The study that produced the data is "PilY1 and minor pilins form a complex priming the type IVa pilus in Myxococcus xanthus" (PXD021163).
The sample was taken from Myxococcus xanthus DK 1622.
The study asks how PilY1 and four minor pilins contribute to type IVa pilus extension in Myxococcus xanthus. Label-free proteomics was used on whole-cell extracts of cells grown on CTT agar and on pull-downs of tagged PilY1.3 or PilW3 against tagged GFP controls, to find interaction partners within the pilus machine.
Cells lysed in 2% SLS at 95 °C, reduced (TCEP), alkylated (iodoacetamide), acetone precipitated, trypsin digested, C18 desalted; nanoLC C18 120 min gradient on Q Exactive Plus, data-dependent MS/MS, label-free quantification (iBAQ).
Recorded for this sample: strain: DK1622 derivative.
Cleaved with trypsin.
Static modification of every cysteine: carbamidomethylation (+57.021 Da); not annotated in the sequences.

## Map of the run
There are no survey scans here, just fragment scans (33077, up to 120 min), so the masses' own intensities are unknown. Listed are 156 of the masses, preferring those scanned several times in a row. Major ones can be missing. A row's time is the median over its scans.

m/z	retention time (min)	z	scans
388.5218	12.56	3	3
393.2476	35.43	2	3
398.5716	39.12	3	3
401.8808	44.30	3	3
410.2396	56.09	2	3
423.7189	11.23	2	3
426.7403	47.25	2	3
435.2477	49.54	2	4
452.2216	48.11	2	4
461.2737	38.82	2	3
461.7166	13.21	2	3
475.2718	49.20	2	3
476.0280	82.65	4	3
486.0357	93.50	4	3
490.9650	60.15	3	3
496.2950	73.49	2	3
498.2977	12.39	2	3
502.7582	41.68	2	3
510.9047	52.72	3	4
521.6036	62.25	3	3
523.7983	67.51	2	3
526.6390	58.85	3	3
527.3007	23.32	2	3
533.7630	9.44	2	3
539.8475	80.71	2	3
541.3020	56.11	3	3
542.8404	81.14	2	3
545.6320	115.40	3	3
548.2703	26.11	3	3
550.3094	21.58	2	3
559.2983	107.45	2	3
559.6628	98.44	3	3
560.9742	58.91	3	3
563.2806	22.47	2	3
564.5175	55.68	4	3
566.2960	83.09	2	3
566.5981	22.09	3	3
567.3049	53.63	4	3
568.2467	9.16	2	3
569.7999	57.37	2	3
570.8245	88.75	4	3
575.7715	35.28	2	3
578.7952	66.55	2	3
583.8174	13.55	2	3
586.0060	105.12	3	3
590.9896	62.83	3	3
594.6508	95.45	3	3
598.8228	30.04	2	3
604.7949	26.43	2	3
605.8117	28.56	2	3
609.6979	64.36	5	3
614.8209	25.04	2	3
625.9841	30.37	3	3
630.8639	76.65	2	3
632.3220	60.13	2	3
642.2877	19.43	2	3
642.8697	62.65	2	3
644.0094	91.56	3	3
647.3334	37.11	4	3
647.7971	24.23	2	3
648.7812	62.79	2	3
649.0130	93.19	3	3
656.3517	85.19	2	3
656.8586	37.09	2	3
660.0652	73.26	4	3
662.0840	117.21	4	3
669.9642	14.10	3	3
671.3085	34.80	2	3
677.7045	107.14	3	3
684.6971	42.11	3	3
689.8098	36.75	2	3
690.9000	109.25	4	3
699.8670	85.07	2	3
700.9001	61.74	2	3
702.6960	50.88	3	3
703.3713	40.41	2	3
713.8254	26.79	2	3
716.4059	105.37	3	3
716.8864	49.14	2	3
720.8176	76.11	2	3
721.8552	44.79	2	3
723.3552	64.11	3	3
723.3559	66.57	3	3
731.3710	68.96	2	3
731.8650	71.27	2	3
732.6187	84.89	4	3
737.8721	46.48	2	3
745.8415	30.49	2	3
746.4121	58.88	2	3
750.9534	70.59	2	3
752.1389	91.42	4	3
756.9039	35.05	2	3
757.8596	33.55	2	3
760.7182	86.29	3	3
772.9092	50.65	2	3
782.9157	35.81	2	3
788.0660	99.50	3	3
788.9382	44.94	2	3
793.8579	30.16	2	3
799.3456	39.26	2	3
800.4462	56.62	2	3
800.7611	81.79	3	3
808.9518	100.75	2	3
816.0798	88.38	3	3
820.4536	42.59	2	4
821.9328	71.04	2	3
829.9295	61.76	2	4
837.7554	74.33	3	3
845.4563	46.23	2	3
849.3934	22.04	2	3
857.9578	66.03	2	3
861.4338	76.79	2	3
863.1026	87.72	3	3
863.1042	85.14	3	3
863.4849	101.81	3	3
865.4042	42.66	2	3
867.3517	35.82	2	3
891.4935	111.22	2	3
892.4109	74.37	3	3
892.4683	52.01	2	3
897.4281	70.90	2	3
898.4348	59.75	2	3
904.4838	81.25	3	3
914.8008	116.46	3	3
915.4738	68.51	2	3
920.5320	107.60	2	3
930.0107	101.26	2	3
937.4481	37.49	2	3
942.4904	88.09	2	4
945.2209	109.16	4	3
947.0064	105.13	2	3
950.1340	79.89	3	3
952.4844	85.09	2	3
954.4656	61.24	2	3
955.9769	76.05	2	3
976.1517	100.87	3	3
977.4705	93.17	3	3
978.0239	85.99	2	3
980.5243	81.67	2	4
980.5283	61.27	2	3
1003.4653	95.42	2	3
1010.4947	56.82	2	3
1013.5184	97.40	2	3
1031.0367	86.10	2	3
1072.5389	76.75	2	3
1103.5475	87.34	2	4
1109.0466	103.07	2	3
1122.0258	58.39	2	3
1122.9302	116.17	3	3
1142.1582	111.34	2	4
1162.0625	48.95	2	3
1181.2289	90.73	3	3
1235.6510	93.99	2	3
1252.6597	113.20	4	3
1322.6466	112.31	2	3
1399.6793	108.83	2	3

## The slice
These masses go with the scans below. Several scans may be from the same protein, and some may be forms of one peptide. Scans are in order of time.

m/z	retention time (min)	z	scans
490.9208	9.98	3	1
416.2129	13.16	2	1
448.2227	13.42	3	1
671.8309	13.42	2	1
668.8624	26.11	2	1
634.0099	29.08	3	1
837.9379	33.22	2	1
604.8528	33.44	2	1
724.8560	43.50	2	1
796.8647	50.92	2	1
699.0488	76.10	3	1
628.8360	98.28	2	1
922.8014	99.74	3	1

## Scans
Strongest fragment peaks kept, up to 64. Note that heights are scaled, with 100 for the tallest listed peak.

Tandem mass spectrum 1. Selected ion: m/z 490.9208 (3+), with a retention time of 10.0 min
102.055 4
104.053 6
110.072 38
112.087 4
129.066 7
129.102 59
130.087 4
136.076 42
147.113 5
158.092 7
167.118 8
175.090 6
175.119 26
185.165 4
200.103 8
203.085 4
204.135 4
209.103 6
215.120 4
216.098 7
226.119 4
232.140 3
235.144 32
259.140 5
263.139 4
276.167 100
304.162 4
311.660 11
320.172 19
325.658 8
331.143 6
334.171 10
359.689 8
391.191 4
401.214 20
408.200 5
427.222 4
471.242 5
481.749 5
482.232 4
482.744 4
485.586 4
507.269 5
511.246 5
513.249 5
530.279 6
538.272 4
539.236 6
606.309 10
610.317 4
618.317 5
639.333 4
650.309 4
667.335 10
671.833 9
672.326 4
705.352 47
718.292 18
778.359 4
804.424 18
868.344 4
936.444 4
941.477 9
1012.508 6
Ion assignments: 175.119 y1 +R | 276.167 y2 +T | 391.191 y3 +D | 618.317 y5 +QV | 705.352 y6 +S | 804.424 y7 +V | 941.477 y8 +H | 471.242 y8 2+ | 1012.508 y9 +A | 606.309 y11 2+ +AQ | 671.833 y12 2+ +M | 530.279 b5 | 667.335 b6 +H | 334.171 b6 2+ | 427.222 b8 2+ +VS | 158.092 y1-NH3 | 259.140 y2-NH3 | 513.249 b5-NH3 | 650.309 b6-NH3 | 325.658 b6-NH3 2+ | 482.744 b9-NH3 2+ | 175.090 internal MA-CO | 200.103 internal AQ | 203.085 internal MA | 209.103 internal AH | 216.098 internal SQ | 331.143 internal MAQ | 408.200 internal AQAH | 104.053 imm M | 110.072 imm H | 112.087 imm R-NH3
Proposed sequence: KMAQAHVSQVDTR, 99%

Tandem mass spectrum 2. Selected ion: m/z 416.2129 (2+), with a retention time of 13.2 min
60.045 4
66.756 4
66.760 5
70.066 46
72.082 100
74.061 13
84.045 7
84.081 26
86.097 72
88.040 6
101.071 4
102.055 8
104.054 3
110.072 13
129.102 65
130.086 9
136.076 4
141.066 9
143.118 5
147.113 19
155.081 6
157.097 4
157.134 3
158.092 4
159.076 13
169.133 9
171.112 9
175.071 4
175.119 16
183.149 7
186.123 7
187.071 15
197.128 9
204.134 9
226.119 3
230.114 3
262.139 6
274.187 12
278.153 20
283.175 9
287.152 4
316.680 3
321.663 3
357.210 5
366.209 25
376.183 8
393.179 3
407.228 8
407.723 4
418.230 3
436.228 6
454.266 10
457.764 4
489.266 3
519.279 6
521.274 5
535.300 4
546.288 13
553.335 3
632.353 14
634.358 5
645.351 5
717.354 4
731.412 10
Ion assignments: 147.113 y1 +K | 204.134 y2 +G | 376.183 y4 +GD | 489.266 y5 +I | 546.288 y6 +G | 645.351 y7 +V | 187.071 b2 +GE | 129.102 y1-H2O | 130.086 y1-NH3 | 186.123 y2-H2O | 159.076 a2 | 72.082 imm V | 84.045 imm E-H2O | 84.081 imm K-NH3 | 86.097 imm L/I | 88.040 imm D | 102.055 imm E
Proposed sequence: GEVGIGDGK, 99%
Further peaks fit a co-eluting peptide: VPLKDMK (2+, m/z 415.74): 197.128 b2 | 278.153 y2 | 393.179 y3 | 521.274 y4 | 553.335 b5 | 634.358 y5 | 731.412 y6

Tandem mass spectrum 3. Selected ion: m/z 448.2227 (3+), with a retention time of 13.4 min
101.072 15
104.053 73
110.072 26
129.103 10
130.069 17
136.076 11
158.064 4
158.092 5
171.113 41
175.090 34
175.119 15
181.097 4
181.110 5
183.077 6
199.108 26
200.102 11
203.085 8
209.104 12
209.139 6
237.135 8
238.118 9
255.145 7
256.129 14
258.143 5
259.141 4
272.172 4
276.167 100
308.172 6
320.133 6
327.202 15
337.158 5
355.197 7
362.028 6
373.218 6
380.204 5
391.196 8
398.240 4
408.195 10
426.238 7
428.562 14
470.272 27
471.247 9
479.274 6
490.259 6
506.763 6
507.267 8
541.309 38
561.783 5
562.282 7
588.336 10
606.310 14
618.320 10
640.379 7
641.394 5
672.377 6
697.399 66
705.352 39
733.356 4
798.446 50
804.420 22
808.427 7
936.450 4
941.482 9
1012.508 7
Against scan 1, the neutral mass is about 128.09 Da lighter. Recurring here: scan 1's y3, y5, y6, y7, y8, y8 2+, y9 and y11 2+.
Ion assignments: 175.119 y1 +R | 276.167 y2 +T | 391.196 y3 +D | 490.259 y4 +V | 618.320 y5 +Q | 705.352 y6 +S | 804.420 y7 +V | 941.482 y8 +H | 471.247 y8 2+ | 1012.508 y9 +A | 506.763 y9 2+ | 606.310 y11 2+ +AQ | 203.085 b2 +MA | 158.092 y1-NH3 | 259.141 y2-NH3 | 561.783 y10-H2O 2+ | 562.282 y10-NH3 2+ | 175.090 a2 | 200.102 internal AQ | 209.104 internal AH | 209.139 internal HV-CO | 237.135 internal HV | 308.172 internal AHV | 408.195 internal AQAH | 101.072 imm Q | 104.053 imm M | 110.072 imm H
Proposed sequence: MAQAHVSQVDTR, 99%

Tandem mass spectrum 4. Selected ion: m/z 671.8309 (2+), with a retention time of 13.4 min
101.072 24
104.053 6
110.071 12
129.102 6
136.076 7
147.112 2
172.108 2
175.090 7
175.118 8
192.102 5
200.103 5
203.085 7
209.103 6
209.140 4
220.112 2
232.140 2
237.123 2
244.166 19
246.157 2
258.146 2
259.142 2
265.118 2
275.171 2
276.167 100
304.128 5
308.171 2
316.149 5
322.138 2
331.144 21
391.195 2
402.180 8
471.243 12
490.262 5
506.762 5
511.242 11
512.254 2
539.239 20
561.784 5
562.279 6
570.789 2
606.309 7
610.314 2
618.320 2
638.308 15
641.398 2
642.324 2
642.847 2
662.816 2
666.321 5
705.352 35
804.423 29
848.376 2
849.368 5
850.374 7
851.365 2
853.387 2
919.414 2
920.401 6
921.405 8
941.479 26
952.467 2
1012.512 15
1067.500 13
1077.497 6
The same neutral mass as scan 3, in a different charge state and at about the same time. Shared peaks include scan 3's y5, y6, y7, y8, y8 2+, y9, y9 2+ and y11 2+.
Ion assignments: 175.118 y1 +R | 276.167 y2 +T | 391.195 y3 +D | 490.262 y4 +V | 618.320 y5 +Q | 705.352 y6 +S | 804.423 y7 +V | 941.479 y8 +H | 471.243 y8 2+ | 1012.512 y9 +A | 506.762 y9 2+ | 570.789 y10 2+ +Q | 606.309 y11 2+ +A | 203.085 b2 +MA | 331.144 b3 +Q | 402.180 b4 +A | 539.239 b5 +H | 638.308 b6 +V | 952.467 b9 +SQV | 1067.500 b10 +D | 259.142 y2-NH3 | 561.784 y10-H2O 2+ | 562.279 y10-NH3 2+ | 175.090 a2 | 511.242 a5 | 610.314 a6 | 172.108 internal AQ-CO | 200.103 internal AQ | 209.103 internal AH | 308.171 internal AHV | 316.149 internal VDT | 101.072 imm Q | 104.053 imm M | 110.071 imm H
Proposed sequence: MAQAHVSQVDTR, 99%

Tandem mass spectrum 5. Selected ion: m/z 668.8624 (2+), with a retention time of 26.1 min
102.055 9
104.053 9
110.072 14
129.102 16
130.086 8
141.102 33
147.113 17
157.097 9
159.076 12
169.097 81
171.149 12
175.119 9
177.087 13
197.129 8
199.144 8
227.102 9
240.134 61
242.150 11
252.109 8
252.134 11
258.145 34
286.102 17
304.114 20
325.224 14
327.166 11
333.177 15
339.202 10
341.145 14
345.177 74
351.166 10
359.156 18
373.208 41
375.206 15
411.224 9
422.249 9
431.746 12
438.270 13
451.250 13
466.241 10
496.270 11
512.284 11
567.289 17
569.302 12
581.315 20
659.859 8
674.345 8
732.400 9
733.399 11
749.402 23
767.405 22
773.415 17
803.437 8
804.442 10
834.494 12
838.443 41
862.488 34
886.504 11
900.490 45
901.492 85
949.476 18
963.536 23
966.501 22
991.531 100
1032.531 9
Ion assignments: 147.113 y1 +K | 373.208 y3 +PE | 567.289 y5 +GH | 767.405 y7 +SI | 838.443 y8 +A | 966.501 y9 +Q | 157.097 b2 +VG | 258.145 b3 +T | 130.086 y1-NH3 | 949.476 y9-NH3 | 240.134 b3-H2O | 129.102 a2 | 659.859 precursor-H2O 2+ | 102.055 imm E | 110.072 imm H
Proposed sequence: VGTLQASIGHPEK, 99%

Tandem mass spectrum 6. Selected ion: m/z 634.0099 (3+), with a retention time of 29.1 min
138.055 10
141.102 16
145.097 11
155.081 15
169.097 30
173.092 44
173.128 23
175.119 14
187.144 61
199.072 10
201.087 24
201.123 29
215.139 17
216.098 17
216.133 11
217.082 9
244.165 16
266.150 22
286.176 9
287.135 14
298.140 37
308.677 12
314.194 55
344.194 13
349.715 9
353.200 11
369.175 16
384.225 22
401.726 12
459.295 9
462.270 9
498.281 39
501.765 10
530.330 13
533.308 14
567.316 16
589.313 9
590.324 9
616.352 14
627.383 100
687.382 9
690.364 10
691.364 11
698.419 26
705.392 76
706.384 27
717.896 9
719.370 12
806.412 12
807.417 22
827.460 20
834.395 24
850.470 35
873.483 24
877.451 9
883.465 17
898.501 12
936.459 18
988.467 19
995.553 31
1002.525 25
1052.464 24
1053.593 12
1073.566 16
Ion assignments: 244.165 y2 +PK | 459.295 y4 +SK | 530.330 y5 +A | 627.383 y6 +P | 314.194 y6 2+ | 698.419 y7 +A | 349.715 y7 2+ | 827.460 y8 +E | 898.501 y9 +A | 995.553 y10 +P | 498.281 y10 2+ | 717.896 y15 2+ | 850.470 y18 2+ +PPA | 567.316 y18 3+ | 201.087 b2 +AE | 298.140 b3 +P | 1002.525 b11 | 1073.566 b12 +A | 877.451 b19 2+ | 173.092 a2 | 266.150 internal PPA | 369.175 internal APAE | 384.225 internal PASK | 462.270 internal PPAPV | 533.308 internal PPAPVA
Proposed sequence: AEPPAPVATAPAEAPASKPK, 99%

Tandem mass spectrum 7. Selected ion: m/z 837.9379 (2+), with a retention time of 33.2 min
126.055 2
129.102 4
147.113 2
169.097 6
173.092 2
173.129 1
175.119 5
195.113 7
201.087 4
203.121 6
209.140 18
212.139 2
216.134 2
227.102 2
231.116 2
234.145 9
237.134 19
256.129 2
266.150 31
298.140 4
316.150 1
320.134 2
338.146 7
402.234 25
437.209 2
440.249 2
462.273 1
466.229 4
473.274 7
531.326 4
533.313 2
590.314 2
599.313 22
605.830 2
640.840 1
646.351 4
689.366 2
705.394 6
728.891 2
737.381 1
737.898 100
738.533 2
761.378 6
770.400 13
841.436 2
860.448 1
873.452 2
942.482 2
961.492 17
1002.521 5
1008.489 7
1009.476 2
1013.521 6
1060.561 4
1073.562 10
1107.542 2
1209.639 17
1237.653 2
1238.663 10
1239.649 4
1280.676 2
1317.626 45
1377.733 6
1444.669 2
Relative to scan 6, the neutral mass is about 225.15 Da lighter. Recurring here: scan 6's b2, b3, b11 and b12. Shifted by that mass, divided by the ion's charge: scan 6's y4 to 234.145 (y2 here), y6 to 402.234 (y4 here), y7 to 473.274 (y5 here), y10 to 770.400 (y8 here), y18 2+ to 737.898 (y16 2+ here).
Ion assignments: 147.113 y1 +K | 234.145 y2 +S | 402.234 y4 +PA | 473.274 y5 +A | 770.400 y8 +PAE | 841.436 y9 +A | 942.482 y10 +T | 1013.521 y11 +A | 1209.639 y13 +PV | 1280.676 y14 +A | 640.840 y14 2+ | 1377.733 y15 +P | 689.366 y15 2+ | 737.898 y16 2+ +P | 201.087 b2 +AE | 298.140 b3 +P | 466.229 b5 +PA | 1002.521 b11 | 1073.562 b12 +A | 129.102 y1-H2O | 216.134 y2-H2O | 728.891 y16-H2O 2+ | 173.092 a2 | 169.097 internal PA | 195.113 internal PP | 227.102 internal EP | 256.129 internal PAS | 266.150 internal PPA | 440.249 internal PVATA | 462.273 internal PPAPV
Proposed sequence: AEPPAPVATAPAEAPASK, 99%

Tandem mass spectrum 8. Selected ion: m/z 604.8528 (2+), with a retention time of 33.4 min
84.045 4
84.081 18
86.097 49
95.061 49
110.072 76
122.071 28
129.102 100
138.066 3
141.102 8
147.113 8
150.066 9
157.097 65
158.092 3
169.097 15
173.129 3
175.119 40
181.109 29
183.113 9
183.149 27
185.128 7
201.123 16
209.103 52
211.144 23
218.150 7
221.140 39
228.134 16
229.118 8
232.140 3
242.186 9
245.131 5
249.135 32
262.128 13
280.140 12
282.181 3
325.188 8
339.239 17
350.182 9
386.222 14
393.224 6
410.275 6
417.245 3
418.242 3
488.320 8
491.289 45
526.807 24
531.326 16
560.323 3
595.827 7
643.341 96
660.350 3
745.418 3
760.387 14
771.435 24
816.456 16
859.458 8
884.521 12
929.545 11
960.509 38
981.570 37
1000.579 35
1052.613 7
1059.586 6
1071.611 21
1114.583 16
Ion assignments: 175.119 y1 +R | 417.245 y3 +LE | 643.341 y5 +PE | 771.435 y6 +K | 386.222 y6 2+ | 884.521 y7 +L | 981.570 y8 +P | 491.289 y8 2+ | 1052.613 y9 +A | 526.807 y9 2+ | 157.097 b2 +GV | 228.134 b3 +A | 325.188 b4 +P | 158.092 y1-NH3 | 129.102 a2 | 141.102 internal AP-CO | 169.097 internal AP | 183.149 internal PL-CO | 211.144 internal PL | 242.186 internal LK | 282.181 internal APL | 339.239 internal PLK | 410.275 internal APLK | 84.045 imm E-H2O | 84.081 imm K-NH3 | 86.097 imm L/I
Proposed sequence: GVAPLKPELER, 99%

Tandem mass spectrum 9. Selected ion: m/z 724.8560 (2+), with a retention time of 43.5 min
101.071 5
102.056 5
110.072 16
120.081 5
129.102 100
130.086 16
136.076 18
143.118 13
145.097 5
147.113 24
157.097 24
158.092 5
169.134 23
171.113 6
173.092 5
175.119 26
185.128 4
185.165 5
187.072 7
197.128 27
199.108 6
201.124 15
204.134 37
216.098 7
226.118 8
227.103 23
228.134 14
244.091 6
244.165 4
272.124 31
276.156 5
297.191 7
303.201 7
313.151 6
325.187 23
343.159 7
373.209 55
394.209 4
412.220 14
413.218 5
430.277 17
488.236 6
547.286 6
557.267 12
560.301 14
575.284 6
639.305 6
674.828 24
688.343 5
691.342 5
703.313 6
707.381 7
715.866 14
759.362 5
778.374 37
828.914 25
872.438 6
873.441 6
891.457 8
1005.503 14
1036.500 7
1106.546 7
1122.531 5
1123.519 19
Ion assignments: 147.113 y1 +K | 204.134 y2 +G | 303.201 y3 +V | 560.301 y6 +GEA | 691.342 y7 +M | 778.374 y8 +S | 891.457 y9 +L | 1005.503 y10 +N | 1106.546 y11 +T | 157.097 b2 +GV | 272.124 b3 +D | 343.159 b4 +A | 130.086 y1-NH3 | 873.441 y9-H2O | 129.102 a2 | 228.134 internal AVG | 102.056 imm E
Proposed sequence: GVDATNLSMGEAVGK, 99%

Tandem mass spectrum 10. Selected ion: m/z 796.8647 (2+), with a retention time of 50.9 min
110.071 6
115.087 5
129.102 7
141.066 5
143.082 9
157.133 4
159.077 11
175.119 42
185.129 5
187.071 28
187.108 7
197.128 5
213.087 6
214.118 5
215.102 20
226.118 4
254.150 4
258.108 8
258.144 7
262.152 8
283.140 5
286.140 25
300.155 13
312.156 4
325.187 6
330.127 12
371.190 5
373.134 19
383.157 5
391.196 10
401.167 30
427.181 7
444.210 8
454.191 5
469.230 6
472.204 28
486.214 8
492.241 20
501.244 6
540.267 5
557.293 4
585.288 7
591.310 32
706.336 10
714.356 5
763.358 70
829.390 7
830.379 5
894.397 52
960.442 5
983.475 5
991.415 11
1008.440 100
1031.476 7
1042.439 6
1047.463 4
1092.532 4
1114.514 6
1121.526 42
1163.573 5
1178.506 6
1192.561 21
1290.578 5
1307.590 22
Ion assignments: 175.119 y1 +R | 391.196 y3 +TD | 492.241 y4 +T | 591.310 y5 +V | 706.336 y6 +D | 763.358 y7 +G | 894.397 y8 +M | 1008.440 y9 +N | 1121.526 y10 +L | 1192.561 y11 +A | 1307.590 y12 +D | 187.071 b2 +AD | 286.140 b3 +V | 401.167 b4 +D | 472.204 b5 +A | 585.288 b6 +L | 991.415 y9-NH3 | 383.157 b4-H2O | 454.191 b5-H2O | 159.077 a2 | 258.144 a3 | 444.210 a5 | 557.293 a6 | 157.133 internal AL-CO | 185.129 internal AL | 187.108 internal DV-CO | 215.102 internal DV | 300.155 internal DAL | 330.127 internal DVD
Proposed sequence: ADVDALNMGDVTTDR, 99%

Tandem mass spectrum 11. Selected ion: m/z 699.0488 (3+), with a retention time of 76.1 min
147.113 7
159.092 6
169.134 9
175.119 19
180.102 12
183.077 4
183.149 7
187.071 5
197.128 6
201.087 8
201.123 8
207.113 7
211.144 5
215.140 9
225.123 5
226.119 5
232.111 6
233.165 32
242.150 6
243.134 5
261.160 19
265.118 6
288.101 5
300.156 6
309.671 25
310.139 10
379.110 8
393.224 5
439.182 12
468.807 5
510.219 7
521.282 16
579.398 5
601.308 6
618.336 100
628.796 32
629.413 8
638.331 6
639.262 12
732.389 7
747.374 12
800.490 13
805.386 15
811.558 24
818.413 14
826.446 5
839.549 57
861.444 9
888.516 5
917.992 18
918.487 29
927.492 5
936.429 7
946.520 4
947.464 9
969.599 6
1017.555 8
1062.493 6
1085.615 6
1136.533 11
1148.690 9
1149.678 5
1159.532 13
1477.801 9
Ion assignments: 175.119 y1 +R | 393.224 y3 +AF | 521.282 y5 +GA | 618.336 y6 +P | 309.671 y6 2+ | 747.374 y7 +E | 818.413 y8 +A | 947.464 y9 +E | 1062.493 y10 +D | 1159.532 y11 +P | 628.796 y12 2+ +P | 861.444 y16 2+ | 917.992 y17 2+ +L | 261.160 b2 +FL | 629.413 b5 +LVR | 839.549 b7 +PI | 468.807 b8 2+ +P | 1148.690 b10 +PD | 1477.801 b13 +EAE | 601.308 y6-NH3 | 233.165 a2 | 811.558 a7 | 183.077 internal EA-H2O | 183.149 internal PI-CO | 201.087 internal EA | 211.144 internal PI | 226.119 internal PGA | 310.139 internal PPD | 439.182 internal PPDE | 510.219 internal PPDEA | 639.262 internal PPDEAE | 918.487 y17 2+ M+1
Proposed sequence: FLLVRPIPPDEAEPGAAFR, 99%

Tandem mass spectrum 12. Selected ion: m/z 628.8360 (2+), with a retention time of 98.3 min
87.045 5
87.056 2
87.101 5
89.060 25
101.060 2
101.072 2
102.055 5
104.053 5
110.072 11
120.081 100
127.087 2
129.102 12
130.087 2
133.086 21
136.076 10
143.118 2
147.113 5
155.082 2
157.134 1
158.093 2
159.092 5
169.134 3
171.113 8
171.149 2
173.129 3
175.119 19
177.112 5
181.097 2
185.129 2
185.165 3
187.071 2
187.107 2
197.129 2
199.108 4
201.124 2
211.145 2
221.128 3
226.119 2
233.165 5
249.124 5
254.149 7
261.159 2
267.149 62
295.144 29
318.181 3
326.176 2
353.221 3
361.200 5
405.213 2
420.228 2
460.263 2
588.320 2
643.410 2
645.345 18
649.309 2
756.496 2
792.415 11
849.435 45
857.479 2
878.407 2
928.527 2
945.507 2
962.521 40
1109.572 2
Ion assignments: 175.119 y1 +R | 361.200 y2 +W | 460.263 y3 +V | 588.320 y4 +Q | 645.345 y5 +G | 792.415 y6 +F | 849.435 y7 +G | 962.521 y8 +L | 295.144 b2 +FF | 158.093 y1-NH3 | 267.149 a2 | 143.118 internal LG-CO | 171.113 internal LG | 233.165 internal FL-CO | 261.159 internal FL | 318.181 internal FLG | 101.072 imm Q | 120.081 imm F | 159.092 imm W
Proposed sequence: FFLGFGQVWR, 90%

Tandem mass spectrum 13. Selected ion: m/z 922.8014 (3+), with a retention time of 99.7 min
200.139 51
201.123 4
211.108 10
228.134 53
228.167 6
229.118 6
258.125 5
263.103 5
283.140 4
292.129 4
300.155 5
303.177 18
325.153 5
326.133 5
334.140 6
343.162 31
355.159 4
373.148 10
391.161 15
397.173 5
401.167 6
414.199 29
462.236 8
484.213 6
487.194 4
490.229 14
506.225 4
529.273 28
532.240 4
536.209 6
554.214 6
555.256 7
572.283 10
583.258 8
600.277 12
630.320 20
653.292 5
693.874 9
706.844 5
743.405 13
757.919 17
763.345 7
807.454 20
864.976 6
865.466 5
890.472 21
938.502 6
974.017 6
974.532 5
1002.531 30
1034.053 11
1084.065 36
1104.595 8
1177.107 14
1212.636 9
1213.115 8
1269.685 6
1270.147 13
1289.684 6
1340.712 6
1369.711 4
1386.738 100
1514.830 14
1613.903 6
Ion assignments: 303.177 y2 +QR | 529.273 y4 +PE | 630.320 y5 +T | 743.405 y6 +L | 890.472 y7 +F | 1104.595 y9 +TL | 1289.684 y11 +GQ | 1386.738 y12 +P | 693.874 y12 2+ | 1514.830 y13 +K | 757.919 y13 2+ | 1613.903 y14 +V | 807.454 y14 2+ | 864.976 y15 2+ +D | 938.502 y16 2+ +F | 974.017 y17 2+ +A | 1002.531 y18 2+ +G | 1084.065 y19 2+ +Y | 1177.107 y20 2+ +W | 228.134 b2 +NL | 343.162 b3 +D | 414.199 b4 +A | 600.277 b5 +W | 763.345 b6 +Y | 1369.711 y12-NH3 | 211.108 b2-NH3 | 325.153 b3-H2O | 326.133 b3-NH3 | 397.173 b4-NH3 | 200.139 a2 | 572.283 a5 | 201.123 internal LD-CO | 229.118 internal LD | 258.125 internal AW | 263.103 internal FD | 283.140 internal PGQ | 292.129 internal YGA | 300.155 internal LDA | 334.140 internal AFD | 355.159 internal PEQ | 373.148 internal DAW | 391.161 internal GAFD
Proposed sequence: NLDAWYGAFDVKPGQTLFLTPEQR, 99%

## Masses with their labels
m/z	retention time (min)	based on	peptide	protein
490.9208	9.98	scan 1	KMAQAHVSQVDTR	Peptidase, M13 (Neprilysin) family (Q1D6T6)
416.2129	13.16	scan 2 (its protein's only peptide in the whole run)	GEVGIGDGK	General secretion pathway protein M (Q1D9F1) (rests on one peptide)
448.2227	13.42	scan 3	MAQAHVSQVDTR	Peptidase, M13 (Neprilysin) family (Q1D6T6)
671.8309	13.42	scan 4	MAQAHVSQVDTR	Peptidase, M13 (Neprilysin) family (Q1D6T6)
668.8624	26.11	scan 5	VGTLQASIGHPEK	Peptidase, M13 (Neprilysin) family (Q1D6T6)
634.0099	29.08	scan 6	AEPPAPVATAPAEAPASKPK	Peptidase, M13 (Neprilysin) family (Q1D6T6)
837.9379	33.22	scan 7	AEPPAPVATAPAEAPASK	Peptidase, M13 (Neprilysin) family (Q1D6T6)
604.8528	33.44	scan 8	GVAPLKPELER	Peptidase, M13 (Neprilysin) family (Q1D6T6)
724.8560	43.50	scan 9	GVDATNLSMGEAVGK	Peptidase, M13 (Neprilysin) family (Q1D6T6)
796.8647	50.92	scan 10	ADVDALNMGDVTTDR	Peptidase, M13 (Neprilysin) family (Q1D6T6)
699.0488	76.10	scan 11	FLLVRPIPPDEAEPGAAFR	Uncharacterized protein (Q1D0I8)
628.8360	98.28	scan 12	FFLGFGQVWR	Peptidase, M13 (Neprilysin) family (Q1D6T6)
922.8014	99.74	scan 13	NLDAWYGAFDVKPGQTLFLTPEQR	Peptidase, M13 (Neprilysin) family (Q1D6T6)

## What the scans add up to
- Scans 1, 3, 4, 5, 6, 7, 8, 9, 10, 12 and 13: 10 peptides of Peptidase, M13 (Neprilysin) family (MXAN_3440, Q1D6T6). These scans cover residues 36-55, 149-159, 179-193, 269-281, 387-401, 449-461, 649-658 and 687-710 of its 714 residues.